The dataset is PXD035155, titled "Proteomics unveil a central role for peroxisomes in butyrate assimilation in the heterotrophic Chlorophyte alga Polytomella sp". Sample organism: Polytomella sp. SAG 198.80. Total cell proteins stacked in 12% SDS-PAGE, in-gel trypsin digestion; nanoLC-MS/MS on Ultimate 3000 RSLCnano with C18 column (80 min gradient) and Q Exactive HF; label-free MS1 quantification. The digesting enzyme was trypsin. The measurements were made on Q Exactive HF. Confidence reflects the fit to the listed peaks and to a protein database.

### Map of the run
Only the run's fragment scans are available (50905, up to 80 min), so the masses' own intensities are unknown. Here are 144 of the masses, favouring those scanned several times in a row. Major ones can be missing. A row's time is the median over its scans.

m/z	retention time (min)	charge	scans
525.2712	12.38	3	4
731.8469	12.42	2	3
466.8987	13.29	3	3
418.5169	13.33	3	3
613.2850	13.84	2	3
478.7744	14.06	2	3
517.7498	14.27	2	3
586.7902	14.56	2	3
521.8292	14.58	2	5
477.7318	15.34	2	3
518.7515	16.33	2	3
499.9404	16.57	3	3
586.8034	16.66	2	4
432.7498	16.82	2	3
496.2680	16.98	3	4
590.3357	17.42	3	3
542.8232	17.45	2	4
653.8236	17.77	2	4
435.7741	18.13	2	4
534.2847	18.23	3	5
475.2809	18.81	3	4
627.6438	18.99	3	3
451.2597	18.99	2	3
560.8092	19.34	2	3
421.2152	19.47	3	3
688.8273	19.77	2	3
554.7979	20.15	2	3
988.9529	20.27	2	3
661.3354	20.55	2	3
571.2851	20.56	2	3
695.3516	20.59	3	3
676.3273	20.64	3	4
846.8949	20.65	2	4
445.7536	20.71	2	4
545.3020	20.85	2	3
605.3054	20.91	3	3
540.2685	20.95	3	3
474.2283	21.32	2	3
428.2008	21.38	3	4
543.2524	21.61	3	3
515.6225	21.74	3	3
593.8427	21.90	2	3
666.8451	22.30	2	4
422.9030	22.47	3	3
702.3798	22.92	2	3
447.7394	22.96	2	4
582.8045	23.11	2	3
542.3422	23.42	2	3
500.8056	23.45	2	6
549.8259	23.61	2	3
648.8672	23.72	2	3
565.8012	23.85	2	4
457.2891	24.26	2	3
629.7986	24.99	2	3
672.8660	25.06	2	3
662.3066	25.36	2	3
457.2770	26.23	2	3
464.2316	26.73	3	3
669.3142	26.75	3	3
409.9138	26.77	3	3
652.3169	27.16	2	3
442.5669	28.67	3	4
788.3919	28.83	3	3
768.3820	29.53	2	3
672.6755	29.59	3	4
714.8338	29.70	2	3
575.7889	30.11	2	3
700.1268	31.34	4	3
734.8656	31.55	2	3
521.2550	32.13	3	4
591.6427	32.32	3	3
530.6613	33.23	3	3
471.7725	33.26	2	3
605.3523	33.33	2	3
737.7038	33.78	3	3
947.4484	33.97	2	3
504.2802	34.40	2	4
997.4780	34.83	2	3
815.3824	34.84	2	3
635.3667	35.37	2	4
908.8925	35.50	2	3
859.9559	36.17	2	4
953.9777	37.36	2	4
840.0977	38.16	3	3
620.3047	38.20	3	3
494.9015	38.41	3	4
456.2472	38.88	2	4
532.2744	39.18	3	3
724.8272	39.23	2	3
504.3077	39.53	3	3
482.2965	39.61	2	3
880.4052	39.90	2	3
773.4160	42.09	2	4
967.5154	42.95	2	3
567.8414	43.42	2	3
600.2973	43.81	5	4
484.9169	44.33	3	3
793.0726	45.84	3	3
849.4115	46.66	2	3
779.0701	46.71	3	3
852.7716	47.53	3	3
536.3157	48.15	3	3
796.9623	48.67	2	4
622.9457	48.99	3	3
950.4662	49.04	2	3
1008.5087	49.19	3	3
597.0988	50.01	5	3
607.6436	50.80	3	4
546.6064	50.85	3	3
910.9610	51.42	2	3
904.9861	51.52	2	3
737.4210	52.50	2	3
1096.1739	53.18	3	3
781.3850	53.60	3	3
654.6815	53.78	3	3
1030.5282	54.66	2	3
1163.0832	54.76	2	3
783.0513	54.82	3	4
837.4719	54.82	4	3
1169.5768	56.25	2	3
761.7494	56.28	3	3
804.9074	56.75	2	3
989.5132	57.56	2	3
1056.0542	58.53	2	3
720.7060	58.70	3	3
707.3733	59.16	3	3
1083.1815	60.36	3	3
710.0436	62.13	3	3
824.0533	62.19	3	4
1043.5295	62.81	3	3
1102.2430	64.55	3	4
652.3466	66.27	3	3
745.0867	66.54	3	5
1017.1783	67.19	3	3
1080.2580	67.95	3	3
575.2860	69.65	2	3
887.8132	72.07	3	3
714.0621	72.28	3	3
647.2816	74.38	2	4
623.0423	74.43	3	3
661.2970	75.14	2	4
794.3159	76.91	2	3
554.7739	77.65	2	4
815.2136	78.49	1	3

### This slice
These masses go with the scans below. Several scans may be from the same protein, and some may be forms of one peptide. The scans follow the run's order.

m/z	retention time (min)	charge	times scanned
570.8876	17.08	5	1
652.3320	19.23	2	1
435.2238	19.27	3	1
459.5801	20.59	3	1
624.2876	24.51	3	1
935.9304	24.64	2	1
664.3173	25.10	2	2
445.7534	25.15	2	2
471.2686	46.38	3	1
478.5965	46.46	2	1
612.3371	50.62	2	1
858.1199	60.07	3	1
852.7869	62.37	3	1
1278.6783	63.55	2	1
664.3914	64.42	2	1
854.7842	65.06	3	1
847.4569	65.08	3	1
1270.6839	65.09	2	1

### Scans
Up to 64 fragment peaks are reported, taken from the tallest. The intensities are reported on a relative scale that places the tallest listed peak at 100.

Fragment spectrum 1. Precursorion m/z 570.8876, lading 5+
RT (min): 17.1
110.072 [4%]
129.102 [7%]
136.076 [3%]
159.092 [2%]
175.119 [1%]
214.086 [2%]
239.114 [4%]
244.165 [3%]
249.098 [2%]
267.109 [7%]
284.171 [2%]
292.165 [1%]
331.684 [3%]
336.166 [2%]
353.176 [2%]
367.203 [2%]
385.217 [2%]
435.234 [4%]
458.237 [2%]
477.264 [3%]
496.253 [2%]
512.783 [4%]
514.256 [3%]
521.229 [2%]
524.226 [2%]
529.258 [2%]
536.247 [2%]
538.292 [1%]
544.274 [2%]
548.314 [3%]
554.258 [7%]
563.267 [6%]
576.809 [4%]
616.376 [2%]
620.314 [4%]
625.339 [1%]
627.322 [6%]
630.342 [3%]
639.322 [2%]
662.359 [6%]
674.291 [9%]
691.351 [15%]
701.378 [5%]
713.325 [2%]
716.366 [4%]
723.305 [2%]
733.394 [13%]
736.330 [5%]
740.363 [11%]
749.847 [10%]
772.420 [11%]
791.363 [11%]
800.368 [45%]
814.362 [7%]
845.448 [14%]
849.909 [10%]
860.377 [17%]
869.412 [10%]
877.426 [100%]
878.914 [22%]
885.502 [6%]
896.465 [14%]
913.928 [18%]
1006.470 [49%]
Match: YKPTHVLNAAGVTGRPNVDWC(cam)ETHK
Conf.: very high, 99%
From: RmlD-like substrate binding domain-containing protein (PPAR00522_LOCUS10480, A0A7S0YFU6, Polytomella parva)
Ions assigned: 1006.470 = y18^2; 800.368 = y13^2; 913.928 = y16^2; 860.377 = y6; 896.465 = y24^3; 791.363 = y13-18^2; 869.412 = y15-18^2; 749.847 = y12^2; 849.909 = y14^2; 674.291 = y5; 129.102 = y1-18; 627.322 = b5; 662.359 = int PTHVLN; 576.809 = b11^2; 239.114 = int TH; 512.783 = b9^2; 110.072 = Imm-H; 435.234 = int PTHV; 514.256 = y4; 548.314 = int PTHVL; 136.076 = Imm-Y; 477.264 = b8^2; 496.253 = y4-18; 385.217 = y3; 367.203 = y3-18; 159.092 = Imm-W; 336.166 = int PTH; 284.171 = y2; 292.165 = b2

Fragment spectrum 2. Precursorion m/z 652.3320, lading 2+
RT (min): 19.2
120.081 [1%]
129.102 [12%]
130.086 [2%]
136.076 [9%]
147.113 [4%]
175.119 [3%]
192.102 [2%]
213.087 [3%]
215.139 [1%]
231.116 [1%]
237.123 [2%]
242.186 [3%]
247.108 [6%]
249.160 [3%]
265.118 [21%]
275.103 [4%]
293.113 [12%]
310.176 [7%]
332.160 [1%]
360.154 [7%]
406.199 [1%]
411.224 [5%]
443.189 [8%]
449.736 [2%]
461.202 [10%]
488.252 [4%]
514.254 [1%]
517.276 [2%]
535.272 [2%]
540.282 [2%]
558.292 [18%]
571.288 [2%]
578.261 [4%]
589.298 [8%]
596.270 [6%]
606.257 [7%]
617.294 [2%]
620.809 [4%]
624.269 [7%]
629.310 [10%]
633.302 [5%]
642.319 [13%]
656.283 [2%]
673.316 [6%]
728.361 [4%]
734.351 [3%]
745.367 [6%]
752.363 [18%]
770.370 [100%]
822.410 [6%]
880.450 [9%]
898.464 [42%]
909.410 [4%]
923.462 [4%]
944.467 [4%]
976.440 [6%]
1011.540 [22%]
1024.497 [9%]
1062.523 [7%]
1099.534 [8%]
Match: EYIKPDFTYK
Conf.: very high, 99%
From: RmlD-like substrate binding domain-containing protein (PPAR00522_LOCUS10480, A0A7S0YFU6, Polytomella parva)
Ions assigned: 770.370 = y6; 898.464 = y7; 1011.540 = y8; 265.118 = a2; 752.363 = y6-18; 558.292 = y4; 129.102 = y1-18; 293.113 = b2; 461.202 = int PDFT; 136.076 = Imm-Y; 880.450 = y7-18; 310.176 = y2; 360.154 = int PDF; 624.269 = int PDFTY; 673.316 = y5; 411.224 = y3; 147.113 = y1; 728.361 = b6-18; 275.103 = b2-18; 488.252 = int KPDF; 242.186 = int IK; 213.087 = int PD; 130.086 = y1-17; 449.736 = y7^2; 540.282 = y4-18; 120.081 = Imm-F; 406.199 = b3

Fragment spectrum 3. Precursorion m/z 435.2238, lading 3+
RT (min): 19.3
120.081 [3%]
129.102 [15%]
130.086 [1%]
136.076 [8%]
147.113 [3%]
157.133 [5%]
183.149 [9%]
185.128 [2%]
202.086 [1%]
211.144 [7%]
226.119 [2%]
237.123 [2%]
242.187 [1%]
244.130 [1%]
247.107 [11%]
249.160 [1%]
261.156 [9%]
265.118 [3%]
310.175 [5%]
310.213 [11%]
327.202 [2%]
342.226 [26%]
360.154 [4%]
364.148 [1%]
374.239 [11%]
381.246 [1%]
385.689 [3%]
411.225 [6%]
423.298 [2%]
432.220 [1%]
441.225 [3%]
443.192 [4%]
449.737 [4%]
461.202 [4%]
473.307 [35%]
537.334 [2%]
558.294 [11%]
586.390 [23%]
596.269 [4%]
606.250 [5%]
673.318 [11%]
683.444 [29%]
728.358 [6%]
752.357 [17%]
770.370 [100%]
The same neutral mass as scan 2, in a different charge state and at about the same time. Shared peaks include that scan's y1, y2, y3, y4, y5, y6 and y7^2.
Match: EYIKPDFTYK
Conf.: very high, 99%
From: RmlD-like substrate binding domain-containing protein (PPAR00522_LOCUS10480, A0A7S0YFU6, Polytomella parva)
Ions assigned: 770.370 = y6; 752.357 = y6-18; 129.102 = y1-18; 558.294 = y4; 673.318 = y5; 136.076 = Imm-Y; 411.225 = y3; 728.358 = b6-18; 310.175 = y2; 360.154 = int PDF; 461.202 = int PDFT; 449.737 = y7^2; 441.225 = y7-17^2; 385.689 = y6^2; 147.113 = y1; 120.081 = Imm-F; 265.118 = a2; 130.086 = y1-17; 242.187 = int IK; 364.148 = int DFT
Another precursor seems to contribute: LAPIVINK [z=2] - 185.128 = b2; 261.156 = y2; 374.239 = y3; 473.307 = y4; 586.390 = y5; 683.444 = y6

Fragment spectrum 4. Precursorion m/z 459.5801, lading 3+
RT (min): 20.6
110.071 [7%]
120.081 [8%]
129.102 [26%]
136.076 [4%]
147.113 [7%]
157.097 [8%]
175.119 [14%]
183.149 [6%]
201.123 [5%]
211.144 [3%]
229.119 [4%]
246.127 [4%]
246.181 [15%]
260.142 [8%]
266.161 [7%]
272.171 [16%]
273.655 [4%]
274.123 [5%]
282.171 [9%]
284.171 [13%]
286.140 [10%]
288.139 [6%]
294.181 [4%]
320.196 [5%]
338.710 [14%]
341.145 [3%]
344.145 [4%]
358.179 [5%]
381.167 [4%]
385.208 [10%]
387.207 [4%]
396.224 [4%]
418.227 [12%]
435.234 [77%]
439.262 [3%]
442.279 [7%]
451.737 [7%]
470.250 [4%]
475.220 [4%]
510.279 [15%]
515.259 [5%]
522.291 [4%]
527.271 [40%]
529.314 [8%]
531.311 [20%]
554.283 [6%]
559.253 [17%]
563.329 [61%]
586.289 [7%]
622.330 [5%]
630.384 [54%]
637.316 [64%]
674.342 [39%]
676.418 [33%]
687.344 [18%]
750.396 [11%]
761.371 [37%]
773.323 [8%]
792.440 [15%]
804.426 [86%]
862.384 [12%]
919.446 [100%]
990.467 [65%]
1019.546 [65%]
Match: M(ox)PIVEDLKYPR
Conf.: very high, 99%
From: RmlD-like substrate binding domain-containing protein (PPAR00522_LOCUS10480, A0A7S0YFU6, Polytomella parva)
Ions assigned: 435.234 = y3; 1019.546 = y8; 637.316 = b6-64; 563.329 = y4; 676.418 = y5; 272.171 = y2; 510.279 = y8^2; 338.710 = y5^2; 175.119 = y1; 282.171 = y4^2; 451.737 = y7-18^2; 586.289 = b5; 554.283 = int PIVED; 358.179 = b3; 522.291 = b5-64; 136.076 = Imm-Y; 273.655 = y4-17^2; 344.145 = int VED; 294.181 = b3-64; 396.224 = y6^2

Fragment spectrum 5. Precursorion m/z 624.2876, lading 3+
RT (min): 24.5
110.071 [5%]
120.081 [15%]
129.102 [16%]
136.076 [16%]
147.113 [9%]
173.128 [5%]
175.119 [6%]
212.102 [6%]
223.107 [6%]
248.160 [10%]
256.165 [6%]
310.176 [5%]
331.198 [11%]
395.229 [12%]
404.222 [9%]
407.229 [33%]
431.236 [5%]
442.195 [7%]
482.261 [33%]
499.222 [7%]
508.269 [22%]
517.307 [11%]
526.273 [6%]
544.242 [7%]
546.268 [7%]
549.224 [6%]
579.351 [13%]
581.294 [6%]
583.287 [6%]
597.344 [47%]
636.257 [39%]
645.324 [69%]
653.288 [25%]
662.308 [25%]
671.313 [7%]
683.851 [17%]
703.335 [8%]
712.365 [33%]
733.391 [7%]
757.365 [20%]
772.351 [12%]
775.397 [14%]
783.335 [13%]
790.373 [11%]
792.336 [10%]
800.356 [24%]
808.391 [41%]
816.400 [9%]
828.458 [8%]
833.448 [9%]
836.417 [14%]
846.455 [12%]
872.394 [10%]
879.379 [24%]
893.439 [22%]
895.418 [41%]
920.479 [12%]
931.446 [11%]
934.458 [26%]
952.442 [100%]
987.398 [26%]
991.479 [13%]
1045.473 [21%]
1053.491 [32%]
Match: ESDKPNFTGSYYSFTK
Conf.: very high, 99%
From: RmlD-like substrate binding domain-containing protein (PPAR00522_LOCUS10480, A0A7S0YFU6, Polytomella parva)
Ions assigned: 952.442 = y8; 645.324 = y5; 808.391 = y6; 895.418 = y7; 482.261 = y4; 1053.491 = y9; 653.288 = b6-18; 800.356 = b7-18; 129.102 = y1-18; 136.076 = Imm-Y; 120.081 = Imm-F; 395.229 = y3; 790.373 = y6-18; 248.160 = y2; 147.113 = y1; 442.195 = b4-18; 499.222 = int YSFT; 212.102 = int PN

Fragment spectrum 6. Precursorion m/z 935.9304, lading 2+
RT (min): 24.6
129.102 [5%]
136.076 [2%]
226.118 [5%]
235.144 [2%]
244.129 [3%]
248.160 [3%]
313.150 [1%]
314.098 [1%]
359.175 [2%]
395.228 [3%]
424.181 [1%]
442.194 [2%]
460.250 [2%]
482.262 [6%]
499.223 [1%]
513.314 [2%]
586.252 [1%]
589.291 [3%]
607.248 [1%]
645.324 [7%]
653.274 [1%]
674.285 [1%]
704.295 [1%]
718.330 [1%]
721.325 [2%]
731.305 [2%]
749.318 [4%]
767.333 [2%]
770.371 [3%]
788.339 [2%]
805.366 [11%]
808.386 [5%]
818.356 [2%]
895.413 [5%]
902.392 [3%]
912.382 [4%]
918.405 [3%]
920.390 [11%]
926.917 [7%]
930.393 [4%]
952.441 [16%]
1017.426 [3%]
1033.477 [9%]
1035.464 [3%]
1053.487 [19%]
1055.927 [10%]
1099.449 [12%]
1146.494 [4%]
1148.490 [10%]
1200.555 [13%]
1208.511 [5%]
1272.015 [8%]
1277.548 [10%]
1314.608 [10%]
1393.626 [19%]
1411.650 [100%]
The same neutral mass as scan 5, at another charge and at about the same time. Recurring here: scan 5's y2, y3, y4, y5, y6, y7, y8 and y9.
Match: ESDKPNFTGSYYSFTK
Conf.: very high, 99%
From: RmlD-like substrate binding domain-containing protein (PPAR00522_LOCUS10480, A0A7S0YFU6, Polytomella parva)
Ions assigned: 1411.650 = y12; 1393.626 = y12-18; 1053.487 = y9; 952.441 = y8; 1200.555 = y10; 1314.608 = y11; 926.917 = prec-18^2; 645.324 = y5; 482.262 = y4; 129.102 = y1-18; 1208.511 = b11-18; 808.386 = y6; 895.413 = y7; 244.129 = int DK; 1035.464 = y9-18; 902.392 = b8-17; 770.371 = y13^2; 248.160 = y2; 395.228 = y3; 136.076 = Imm-Y; 818.356 = b7; 442.194 = b4-18; 314.098 = b3-18

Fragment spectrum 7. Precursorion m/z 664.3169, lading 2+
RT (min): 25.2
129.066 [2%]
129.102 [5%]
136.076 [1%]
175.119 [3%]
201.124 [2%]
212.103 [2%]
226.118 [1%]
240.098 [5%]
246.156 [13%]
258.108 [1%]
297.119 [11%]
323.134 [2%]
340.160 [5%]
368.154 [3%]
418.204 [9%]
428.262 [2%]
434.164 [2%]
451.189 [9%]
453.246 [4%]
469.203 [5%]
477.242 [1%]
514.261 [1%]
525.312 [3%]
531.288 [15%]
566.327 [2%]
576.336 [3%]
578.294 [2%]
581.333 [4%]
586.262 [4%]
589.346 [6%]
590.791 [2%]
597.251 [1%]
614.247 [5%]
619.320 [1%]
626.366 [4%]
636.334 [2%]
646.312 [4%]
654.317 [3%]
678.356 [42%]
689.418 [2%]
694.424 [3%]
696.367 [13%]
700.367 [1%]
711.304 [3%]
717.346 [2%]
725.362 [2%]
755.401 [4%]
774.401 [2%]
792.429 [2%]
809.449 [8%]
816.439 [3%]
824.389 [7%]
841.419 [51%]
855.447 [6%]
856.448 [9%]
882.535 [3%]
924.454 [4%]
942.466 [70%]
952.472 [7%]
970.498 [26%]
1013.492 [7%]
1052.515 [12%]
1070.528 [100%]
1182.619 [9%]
Match: EQGATYFLGDAR
Conf.: very high, 99%
From: RmlD-like substrate binding domain-containing protein (PPAR00522_LOCUS10480, A0A7S0YFU6, Polytomella parva)
Ions assigned: 1070.528 = y10; 942.466 = y8; 841.419 = y7; 678.356 = y6; 531.288 = y5; 246.156 = y2; 1052.515 = y10-18; 297.119 = b3-18; 418.204 = y4; 824.389 = y7-17; 240.098 = b2-18; 469.203 = b5-18; 924.454 = y8-18; 175.119 = y1; 368.154 = b4-18; 590.791 = y11-18^2; 129.066 = int GA; 136.076 = Imm-Y; 258.108 = b2; 514.261 = y5-17

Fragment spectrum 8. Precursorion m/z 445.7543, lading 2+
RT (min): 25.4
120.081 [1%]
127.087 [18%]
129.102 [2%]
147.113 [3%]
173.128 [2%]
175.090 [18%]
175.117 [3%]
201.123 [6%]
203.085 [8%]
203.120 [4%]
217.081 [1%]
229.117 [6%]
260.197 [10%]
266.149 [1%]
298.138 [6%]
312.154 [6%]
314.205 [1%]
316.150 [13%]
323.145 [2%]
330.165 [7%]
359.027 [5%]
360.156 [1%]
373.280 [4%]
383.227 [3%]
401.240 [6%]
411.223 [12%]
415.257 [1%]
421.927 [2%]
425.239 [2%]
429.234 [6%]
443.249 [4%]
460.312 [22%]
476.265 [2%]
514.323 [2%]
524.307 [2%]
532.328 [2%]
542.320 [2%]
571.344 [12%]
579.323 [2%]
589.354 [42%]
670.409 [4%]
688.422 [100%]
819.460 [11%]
Match: AMVESLLK
Conf.: very high, 99%
From: RmlD-like substrate binding domain-containing protein (PPAR00522_LOCUS10480, A0A7S0YFU6, Polytomella parva)
Ions assigned: 688.422 = y6; 589.354 = y5; 460.312 = y4; 175.090 = a2; 316.150 = int VES; 571.344 = y5-18; 819.460 = y7; 260.197 = y2; 203.085 = b2; 330.165 = int ESL; 298.138 = int VES-18; 429.234 = int VESL; 201.123 = int SL; 312.154 = int ESL-18; 229.117 = int VE; 443.249 = int ESLL; 373.280 = y3; 670.409 = y6-18; 147.113 = y1; 173.128 = int SL-28; 129.102 = y1-18; 360.156 = int MVE; 314.205 = int SLL; 217.081 = int ES

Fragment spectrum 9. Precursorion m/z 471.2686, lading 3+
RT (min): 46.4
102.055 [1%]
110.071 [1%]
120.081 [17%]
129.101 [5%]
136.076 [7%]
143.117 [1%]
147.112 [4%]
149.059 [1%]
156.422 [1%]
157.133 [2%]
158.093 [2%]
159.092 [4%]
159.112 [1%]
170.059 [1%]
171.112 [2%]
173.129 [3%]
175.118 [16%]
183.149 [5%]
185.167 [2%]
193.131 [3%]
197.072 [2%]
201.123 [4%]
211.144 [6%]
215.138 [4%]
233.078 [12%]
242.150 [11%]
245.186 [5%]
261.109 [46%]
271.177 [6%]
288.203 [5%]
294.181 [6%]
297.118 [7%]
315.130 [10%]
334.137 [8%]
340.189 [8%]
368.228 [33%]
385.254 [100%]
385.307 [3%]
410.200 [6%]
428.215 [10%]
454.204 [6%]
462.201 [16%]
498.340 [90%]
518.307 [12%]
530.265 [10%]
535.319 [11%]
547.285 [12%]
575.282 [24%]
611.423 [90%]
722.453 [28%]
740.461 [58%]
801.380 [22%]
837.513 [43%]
Match: IQGEFPEILPIR
Conf.: very high, 99%
From: RmlD-like substrate binding domain-containing protein (PPAR00522_LOCUS10480, A0A7S0YFU6, Polytomella parva)
Ions assigned: 385.254 = y3; 611.423 = y5; 498.340 = y4; 740.461 = y6; 837.513 = y7; 368.228 = y3-17; 722.453 = y6-18; 575.282 = b5; 801.380 = b7; 120.081 = Imm-F; 175.118 = y1; 547.285 = a5; 242.150 = b2; 428.215 = b4; 315.130 = int QGE; 334.137 = int GEF; 340.189 = int PEI; 297.118 = int QGE-18; 211.144 = int LP; 271.177 = a3; 410.200 = b4-18; 183.149 = int LP-28; 288.203 = y2; 193.131 = y3^2; 158.093 = y1-17; 102.055 = Imm-E

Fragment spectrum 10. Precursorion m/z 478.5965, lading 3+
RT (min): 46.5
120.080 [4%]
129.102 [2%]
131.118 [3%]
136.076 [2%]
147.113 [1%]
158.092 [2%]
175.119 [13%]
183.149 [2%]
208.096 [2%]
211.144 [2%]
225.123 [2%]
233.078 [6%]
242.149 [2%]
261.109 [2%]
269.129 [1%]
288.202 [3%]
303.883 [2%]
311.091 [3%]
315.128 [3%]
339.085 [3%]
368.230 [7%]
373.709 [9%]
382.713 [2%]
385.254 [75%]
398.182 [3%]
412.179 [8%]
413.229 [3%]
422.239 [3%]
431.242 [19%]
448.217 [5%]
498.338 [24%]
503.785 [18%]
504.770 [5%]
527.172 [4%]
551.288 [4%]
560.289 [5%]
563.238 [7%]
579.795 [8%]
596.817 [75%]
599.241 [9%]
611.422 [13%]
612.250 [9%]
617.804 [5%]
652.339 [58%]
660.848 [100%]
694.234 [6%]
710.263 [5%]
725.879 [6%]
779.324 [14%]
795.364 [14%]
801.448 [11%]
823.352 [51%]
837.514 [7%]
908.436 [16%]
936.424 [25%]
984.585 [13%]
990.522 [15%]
Compared with scan 9, this peptide measures about 21.98 Da heavier. Shared peaks include scan 9's b2, y1, y2, y3, y4, y5 and y7. Moved by the same mass: that scan's b7 to 823.352.
Match: IQGEFPEILPIR with a sodium ion in place of a proton (+21.982 Da); the site is not settled
Conf.: high, 90%
From: RmlD-like substrate binding domain-containing protein (PPAR00522_LOCUS10480, A0A7S0YFU6, Polytomella parva)
Ions assigned: 660.848 = y11^2; 596.817 = y10^2; 385.254 = y3; 652.339 = y11-17^2; 823.352 = b7; 498.338 = y4; 795.364 = a7; 984.585 = y8; 611.422 = y5; 175.119 = y1; 368.230 = y3-17; 837.514 = y7; 120.080 = Imm-F; 288.202 = y2; 183.149 = int LP-28; 242.149 = b2; 225.123 = b2-17; 211.144 = int LP; 158.092 = y1-17

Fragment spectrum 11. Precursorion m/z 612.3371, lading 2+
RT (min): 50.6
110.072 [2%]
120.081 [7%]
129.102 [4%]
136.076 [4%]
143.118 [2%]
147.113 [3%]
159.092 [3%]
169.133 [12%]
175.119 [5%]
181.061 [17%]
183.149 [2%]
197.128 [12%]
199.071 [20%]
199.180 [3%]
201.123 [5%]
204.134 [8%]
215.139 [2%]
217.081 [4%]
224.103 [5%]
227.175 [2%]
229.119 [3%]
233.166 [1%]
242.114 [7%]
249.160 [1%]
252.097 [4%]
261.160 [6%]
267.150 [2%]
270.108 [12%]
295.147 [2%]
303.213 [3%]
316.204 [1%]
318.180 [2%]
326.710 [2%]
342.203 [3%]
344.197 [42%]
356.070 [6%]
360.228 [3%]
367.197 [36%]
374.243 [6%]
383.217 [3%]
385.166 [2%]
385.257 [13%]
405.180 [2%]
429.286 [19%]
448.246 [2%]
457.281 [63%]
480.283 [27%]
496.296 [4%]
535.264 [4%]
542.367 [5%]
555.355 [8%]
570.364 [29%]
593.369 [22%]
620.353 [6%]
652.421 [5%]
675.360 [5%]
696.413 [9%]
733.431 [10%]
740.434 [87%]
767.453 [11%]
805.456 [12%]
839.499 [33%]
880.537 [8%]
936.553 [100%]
Match: (ac)-SSAPVFLIYGK
Conf.: very high, 99%
From: RmlD-like substrate binding domain-containing protein (PPAR00522_LOCUS10480, A0A7S0YFU6, Polytomella parva)
Ions assigned: 936.553 = y8; 740.434 = y6; 457.281 = int PVFL; 344.197 = int PVF; 367.197 = y3; 839.499 = y7; 570.364 = int PVFLI; 480.283 = y4; 593.369 = y5; 199.071 = b2-18; 197.128 = int PV; 169.133 = int PV-28; 270.108 = b3-18; 733.431 = int PVFLIY; 204.134 = y2; 120.081 = Imm-F; 261.160 = int FL; 374.243 = int FLI; 136.076 = Imm-Y; 129.102 = y1-18; 217.081 = b2; 147.113 = y1; 360.228 = int VFL; 233.166 = int FL-28
Another precursor seems to contribute: LLDLENEELASLLHAR [z=3] - 175.119 = y1; 227.175 = b2; 342.203 = b3; 383.217 = y3; 496.296 = y4; 696.413 = y6; 767.453 = y7; 880.537 = y8

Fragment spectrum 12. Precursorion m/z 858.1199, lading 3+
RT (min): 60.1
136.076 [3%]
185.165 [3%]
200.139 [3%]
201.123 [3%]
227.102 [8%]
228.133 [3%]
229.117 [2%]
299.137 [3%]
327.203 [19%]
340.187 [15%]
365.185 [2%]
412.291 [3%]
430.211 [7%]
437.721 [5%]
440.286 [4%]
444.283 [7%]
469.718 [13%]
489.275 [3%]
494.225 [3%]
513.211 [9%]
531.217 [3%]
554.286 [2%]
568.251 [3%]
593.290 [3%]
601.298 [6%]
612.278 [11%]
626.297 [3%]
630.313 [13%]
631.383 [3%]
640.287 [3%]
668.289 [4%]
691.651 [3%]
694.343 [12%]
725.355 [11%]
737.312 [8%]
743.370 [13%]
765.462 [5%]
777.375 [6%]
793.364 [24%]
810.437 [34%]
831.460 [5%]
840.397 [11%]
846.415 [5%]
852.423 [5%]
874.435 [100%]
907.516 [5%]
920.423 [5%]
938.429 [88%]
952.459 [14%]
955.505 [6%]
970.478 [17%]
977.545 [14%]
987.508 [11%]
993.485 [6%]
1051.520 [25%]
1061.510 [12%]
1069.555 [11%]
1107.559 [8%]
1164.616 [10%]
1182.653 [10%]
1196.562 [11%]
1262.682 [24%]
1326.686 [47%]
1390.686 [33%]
Match: VINIPNSMTVLPELLPM(ox)SIEM(ox)AK
Conf.: high, 90%
From: RmlD-like substrate binding domain-containing protein (PPAR00522_LOCUS10480, A0A7S0YFU6, Polytomella parva)
Ions assigned: 874.435 = y8-64; 938.429 = y8; 1326.686 = y12-64; 1390.686 = y12; 1051.520 = y9; 1262.682 = b12-17; 327.203 = b3; 340.187 = int LPE; 469.718 = y8^2; 694.343 = y6; 1182.653 = b11; 777.375 = y7-64; 920.423 = y8-18; 437.721 = y8-64^2; 852.423 = b8-17; 440.286 = b4; 185.165 = a2; 200.139 = y2-18; 412.291 = a4; 201.123 = y2-17; 299.137 = int PNS; 494.225 = y4; 365.185 = y3

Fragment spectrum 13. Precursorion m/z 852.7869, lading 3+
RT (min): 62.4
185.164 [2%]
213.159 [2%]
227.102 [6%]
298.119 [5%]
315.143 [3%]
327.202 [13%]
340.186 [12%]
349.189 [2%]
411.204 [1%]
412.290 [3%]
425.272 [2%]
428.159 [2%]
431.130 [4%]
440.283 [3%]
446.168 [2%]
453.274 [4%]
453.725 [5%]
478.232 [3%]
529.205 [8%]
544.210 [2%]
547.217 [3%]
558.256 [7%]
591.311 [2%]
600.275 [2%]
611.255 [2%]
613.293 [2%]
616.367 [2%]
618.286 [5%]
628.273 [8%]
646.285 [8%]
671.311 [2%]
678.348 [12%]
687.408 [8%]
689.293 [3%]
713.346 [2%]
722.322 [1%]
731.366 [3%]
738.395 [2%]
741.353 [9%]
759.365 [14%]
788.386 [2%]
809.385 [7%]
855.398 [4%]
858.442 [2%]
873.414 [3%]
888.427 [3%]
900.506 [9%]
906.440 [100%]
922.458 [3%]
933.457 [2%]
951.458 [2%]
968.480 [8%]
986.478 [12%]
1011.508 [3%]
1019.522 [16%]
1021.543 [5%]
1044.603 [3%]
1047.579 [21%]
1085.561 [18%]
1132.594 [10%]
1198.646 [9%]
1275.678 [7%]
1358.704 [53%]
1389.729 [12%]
Relative to scan 12, the neutral mass is about 16.00 Da lighter. The peaks in common include that scan's b3 and b4. Moved by the same mass: scan 12's y3 to 349.189, y4 to 478.232, y6 to 678.348.
Match: VINIPNSM(ox)TVLPELLPMSIEMAK
Conf.: very high, 99%
From: RmlD-like substrate binding domain-containing protein (PPAR00522_LOCUS10480, A0A7S0YFU6, Polytomella parva)
Ions assigned: 906.440 = y8; 1358.704 = y12; 1085.561 = b10; 1019.522 = y9; 327.202 = b3; 678.348 = y6; 340.186 = int LPE; 1132.594 = y10; 1198.646 = b11; 968.480 = b9-18; 646.285 = int PNSM(ox)TV; 809.385 = y7; 558.256 = int PMSIE; 227.102 = int PE; 453.725 = y8^2; 888.427 = y8-18; 412.290 = a4; 440.283 = b4; 689.293 = int PMSIEM; 478.232 = y4; 547.217 = int PNSM(ox)T; 591.311 = y5; 185.164 = a2; 213.159 = b2; 446.168 = int PNSM(ox); 349.189 = y3

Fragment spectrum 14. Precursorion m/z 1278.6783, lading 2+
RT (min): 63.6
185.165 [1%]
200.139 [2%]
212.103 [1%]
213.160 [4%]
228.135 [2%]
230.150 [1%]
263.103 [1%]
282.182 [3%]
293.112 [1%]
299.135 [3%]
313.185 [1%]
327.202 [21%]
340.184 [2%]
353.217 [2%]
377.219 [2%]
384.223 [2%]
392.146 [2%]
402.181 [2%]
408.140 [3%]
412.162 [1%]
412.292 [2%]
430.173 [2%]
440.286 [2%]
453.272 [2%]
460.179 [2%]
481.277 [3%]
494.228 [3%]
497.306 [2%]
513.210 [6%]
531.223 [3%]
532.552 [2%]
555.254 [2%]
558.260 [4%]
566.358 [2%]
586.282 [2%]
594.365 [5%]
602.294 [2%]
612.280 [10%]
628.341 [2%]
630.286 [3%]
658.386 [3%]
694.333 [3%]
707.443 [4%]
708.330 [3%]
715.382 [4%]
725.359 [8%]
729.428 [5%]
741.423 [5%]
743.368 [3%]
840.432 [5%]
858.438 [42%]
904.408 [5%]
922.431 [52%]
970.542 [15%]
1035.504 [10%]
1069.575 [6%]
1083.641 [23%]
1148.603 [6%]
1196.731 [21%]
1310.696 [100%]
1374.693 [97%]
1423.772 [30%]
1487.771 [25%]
Same neutral mass as scan 13, in a different charge state. A modification may sit on another residue here, which would move the fragments between the two sites. The peaks in common include that scan's b2, b3 and b4.
Match: VINIPNSMTVLPELLPMSIEM(ox)AK
Conf.: high, 90%
From: RmlD-like substrate binding domain-containing protein (PPAR00522_LOCUS10480, A0A7S0YFU6, Polytomella parva)
Ions assigned: 1310.696 = y12-64; 1374.693 = y12; 922.431 = y8; 858.438 = y8-64; 1487.771 = y13; 327.202 = b3; 1035.504 = y9; 1148.603 = y10; 1069.575 = b10; 213.160 = b2; 558.260 = int PMSIE; 531.223 = int PNSMT; 494.228 = y4; 299.135 = int PNS; 694.333 = y6; 630.286 = int PNSMTV; 440.286 = b4; 453.272 = int LPEL; 412.292 = a4; 430.173 = int PNSM; 200.139 = y2-18; 340.184 = int LPE; 185.165 = a2

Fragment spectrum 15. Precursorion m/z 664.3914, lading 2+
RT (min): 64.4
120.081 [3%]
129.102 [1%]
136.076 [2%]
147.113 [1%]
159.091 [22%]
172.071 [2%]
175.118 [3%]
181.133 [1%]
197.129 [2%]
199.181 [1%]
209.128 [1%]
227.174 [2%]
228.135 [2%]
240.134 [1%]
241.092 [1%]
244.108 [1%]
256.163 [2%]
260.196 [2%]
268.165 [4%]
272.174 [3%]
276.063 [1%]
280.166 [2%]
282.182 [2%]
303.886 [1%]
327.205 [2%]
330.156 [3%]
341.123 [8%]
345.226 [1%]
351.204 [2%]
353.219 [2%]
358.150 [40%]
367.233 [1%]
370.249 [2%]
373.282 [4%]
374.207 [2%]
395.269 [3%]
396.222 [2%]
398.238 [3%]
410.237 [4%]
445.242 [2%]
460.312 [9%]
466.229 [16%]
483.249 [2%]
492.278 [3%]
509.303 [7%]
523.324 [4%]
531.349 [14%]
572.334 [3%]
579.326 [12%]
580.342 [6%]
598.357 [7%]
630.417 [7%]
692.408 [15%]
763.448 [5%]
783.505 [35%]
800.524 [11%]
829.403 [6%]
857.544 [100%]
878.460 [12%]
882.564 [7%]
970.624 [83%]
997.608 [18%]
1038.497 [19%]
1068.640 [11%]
Match: NGWIGGLVASLLK
Conf.: very high, 99%
From: RmlD-like substrate binding domain-containing protein (PPAR00522_LOCUS10480, A0A7S0YFU6, Polytomella parva)
Ions assigned: 857.544 = y9; 970.624 = y10; 358.150 = b3; 159.091 = Imm-W; 531.349 = y5; 800.524 = y8; 460.312 = y4; 341.123 = b3-17; 598.357 = y12-18^2; 630.417 = y6; 373.282 = y3; 330.156 = a3; 260.196 = y2; 228.135 = int IGG; 227.174 = int LL; 327.205 = int GGLV; 172.071 = b2; 147.113 = y1; 199.181 = int LL-28; 129.102 = y1-18; 244.108 = int GW

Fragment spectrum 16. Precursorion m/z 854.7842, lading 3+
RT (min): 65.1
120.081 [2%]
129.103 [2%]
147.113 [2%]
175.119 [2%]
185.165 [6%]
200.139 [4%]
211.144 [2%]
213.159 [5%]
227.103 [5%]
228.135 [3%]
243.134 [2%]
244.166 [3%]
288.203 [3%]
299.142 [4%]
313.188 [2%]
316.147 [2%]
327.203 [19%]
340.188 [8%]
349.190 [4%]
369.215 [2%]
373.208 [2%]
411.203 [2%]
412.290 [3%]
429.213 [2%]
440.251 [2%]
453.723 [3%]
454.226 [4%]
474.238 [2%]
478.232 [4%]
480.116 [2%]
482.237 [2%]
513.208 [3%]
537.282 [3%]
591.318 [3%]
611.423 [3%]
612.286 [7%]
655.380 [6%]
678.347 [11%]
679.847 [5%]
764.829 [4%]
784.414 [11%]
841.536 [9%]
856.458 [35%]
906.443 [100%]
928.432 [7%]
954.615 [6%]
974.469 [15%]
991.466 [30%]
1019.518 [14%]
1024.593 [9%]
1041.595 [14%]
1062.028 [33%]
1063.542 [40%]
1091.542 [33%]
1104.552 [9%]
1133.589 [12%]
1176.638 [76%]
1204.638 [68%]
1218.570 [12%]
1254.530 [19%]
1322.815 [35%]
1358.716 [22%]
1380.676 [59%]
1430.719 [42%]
Match: no reliable match

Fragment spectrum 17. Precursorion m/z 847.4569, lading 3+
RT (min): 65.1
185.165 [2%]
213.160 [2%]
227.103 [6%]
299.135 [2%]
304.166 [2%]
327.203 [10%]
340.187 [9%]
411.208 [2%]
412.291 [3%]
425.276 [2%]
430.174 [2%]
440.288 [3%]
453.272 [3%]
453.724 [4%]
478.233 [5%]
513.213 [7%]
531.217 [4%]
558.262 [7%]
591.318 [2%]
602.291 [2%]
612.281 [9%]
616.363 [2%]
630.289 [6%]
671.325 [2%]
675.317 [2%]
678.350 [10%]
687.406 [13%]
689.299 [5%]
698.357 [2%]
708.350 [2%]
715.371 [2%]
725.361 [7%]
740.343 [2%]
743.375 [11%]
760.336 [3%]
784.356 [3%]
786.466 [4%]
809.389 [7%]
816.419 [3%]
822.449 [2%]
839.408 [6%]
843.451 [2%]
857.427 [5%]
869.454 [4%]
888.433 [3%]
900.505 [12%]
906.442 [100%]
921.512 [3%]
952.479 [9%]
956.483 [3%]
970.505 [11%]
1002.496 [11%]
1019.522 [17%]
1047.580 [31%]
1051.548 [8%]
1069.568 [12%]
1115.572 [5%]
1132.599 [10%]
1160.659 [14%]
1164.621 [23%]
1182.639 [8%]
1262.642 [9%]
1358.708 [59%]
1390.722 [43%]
Against scan 13, the neutral mass is about 15.99 Da lighter. Shared peaks include that scan's y5, y6, y7, y8, y8^2, y9, y10 and y12. Moved by the same mass: scan 13's b10 to 1069.568.
Match: VINIPNSMTVLPELLPMSIEMAK
Conf.: very high, 99%
From: RmlD-like substrate binding domain-containing protein (PPAR00522_LOCUS10480, A0A7S0YFU6, Polytomella parva)
Ions assigned: 906.442 = y8; 1358.708 = y12; 1390.722 = b13-18; 1019.522 = y9; 1069.568 = b10; 970.505 = b9; 327.203 = b3; 678.350 = y6; 1132.599 = y10; 340.187 = int LPE; 952.479 = b9-18; 1051.548 = b10-18; 558.262 = int PMSIE; 809.389 = y7; 630.289 = int PNSMTV; 227.103 = int PE; 478.233 = y4; 689.299 = int PMSIEM; 1115.572 = y10-17; 869.454 = b8; 453.724 = y8^2; 453.272 = int LPEL; 440.288 = b4; 412.291 = a4; 888.433 = y8-18; 213.160 = b2; 591.318 = y5; 185.165 = a2; 430.174 = int PNSM; 299.135 = int PNS

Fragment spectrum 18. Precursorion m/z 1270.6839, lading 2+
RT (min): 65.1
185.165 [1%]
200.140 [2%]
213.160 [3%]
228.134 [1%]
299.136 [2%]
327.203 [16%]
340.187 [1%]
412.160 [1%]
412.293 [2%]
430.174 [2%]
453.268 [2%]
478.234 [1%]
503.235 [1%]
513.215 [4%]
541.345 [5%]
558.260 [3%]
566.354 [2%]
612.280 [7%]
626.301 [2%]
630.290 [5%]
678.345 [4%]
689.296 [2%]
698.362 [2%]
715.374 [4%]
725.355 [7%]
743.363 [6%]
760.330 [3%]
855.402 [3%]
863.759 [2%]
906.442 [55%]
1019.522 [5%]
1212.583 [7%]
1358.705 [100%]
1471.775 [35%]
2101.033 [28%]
The same neutral mass as scan 17, at another charge and at about the same time. The peaks in common include scan 17's b2, b3, y4, y6, y8, y9 and y12.
Match: VINIPNSMTVLPELLPMSIEMAK
Conf.: high, 90%
From: RmlD-like substrate binding domain-containing protein (PPAR00522_LOCUS10480, A0A7S0YFU6, Polytomella parva)
Ions assigned: 1358.705 = y12; 906.442 = y8; 1471.775 = y13; 327.203 = b3; 630.290 = int PNSMTV; 1019.522 = y9; 678.345 = y6; 558.260 = int PMSIE; 213.160 = b2; 299.136 = int PNS; 689.296 = int PMSIEM; 430.174 = int PNSM; 200.140 = y2-18; 453.268 = int LPEL; 478.234 = y4; 185.165 = a2; 228.134 = int IN; 340.187 = int LPE

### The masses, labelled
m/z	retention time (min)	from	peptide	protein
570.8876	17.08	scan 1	YKPTHVLNAAGVTGRPNVDWC(cam)ETHK	RmlD-like substrate binding domain-containing protein (A0A7S0YFU6)
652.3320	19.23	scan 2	EYIKPDFTYK	RmlD-like substrate binding domain-containing protein (A0A7S0YFU6)
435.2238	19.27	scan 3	EYIKPDFTYK	RmlD-like substrate binding domain-containing protein (A0A7S0YFU6)
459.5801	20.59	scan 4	M(ox)PIVEDLKYPR	RmlD-like substrate binding domain-containing protein (A0A7S0YFU6)
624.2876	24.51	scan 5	ESDKPNFTGSYYSFTK	RmlD-like substrate binding domain-containing protein (A0A7S0YFU6)
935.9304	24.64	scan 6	ESDKPNFTGSYYSFTK	RmlD-like substrate binding domain-containing protein (A0A7S0YFU6)
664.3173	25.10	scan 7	EQGATYFLGDAR	RmlD-like substrate binding domain-containing protein (A0A7S0YFU6)
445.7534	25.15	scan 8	AMVESLLK	RmlD-like substrate binding domain-containing protein (A0A7S0YFU6)
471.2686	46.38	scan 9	IQGEFPEILPIR	RmlD-like substrate binding domain-containing protein (A0A7S0YFU6)
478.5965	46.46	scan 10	IQGEFPEILPIR and a sodium ion in place of a proton (+21.982 Da), position not fixed by the fragments	RmlD-like substrate binding domain-containing protein (A0A7S0YFU6)
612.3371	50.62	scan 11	(ac)-SSAPVFLIYGK	RmlD-like substrate binding domain-containing protein (A0A7S0YFU6)
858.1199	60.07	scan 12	VINIPNSMTVLPELLPM(ox)SIEM(ox)AK	RmlD-like substrate binding domain-containing protein (A0A7S0YFU6)
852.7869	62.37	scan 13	VINIPNSM(ox)TVLPELLPMSIEMAK	RmlD-like substrate binding domain-containing protein (A0A7S0YFU6)
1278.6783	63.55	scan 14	VINIPNSMTVLPELLPMSIEM(ox)AK	RmlD-like substrate binding domain-containing protein (A0A7S0YFU6)
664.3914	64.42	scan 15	NGWIGGLVASLLK	RmlD-like substrate binding domain-containing protein (A0A7S0YFU6)
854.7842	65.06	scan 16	unknown	-
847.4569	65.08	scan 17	VINIPNSMTVLPELLPMSIEMAK	RmlD-like substrate binding domain-containing protein (A0A7S0YFU6)
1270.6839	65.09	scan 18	VINIPNSMTVLPELLPMSIEMAK	RmlD-like substrate binding domain-containing protein (A0A7S0YFU6)

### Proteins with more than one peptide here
- Scans 1, 2, 3, 4, 5, 6, 7, 8, 9, 10, 11, 12, 13, 14, 15, 17 and 18: 10 peptides of RmlD-like substrate binding domain-containing protein (PPAR00522_LOCUS10480, A0A7S0YFU6, Polytomella parva). These scans cover residues 2-37, 51-75, 125-148, 160-170, 182-204, 230-239 and 264-275 of its 297 residues.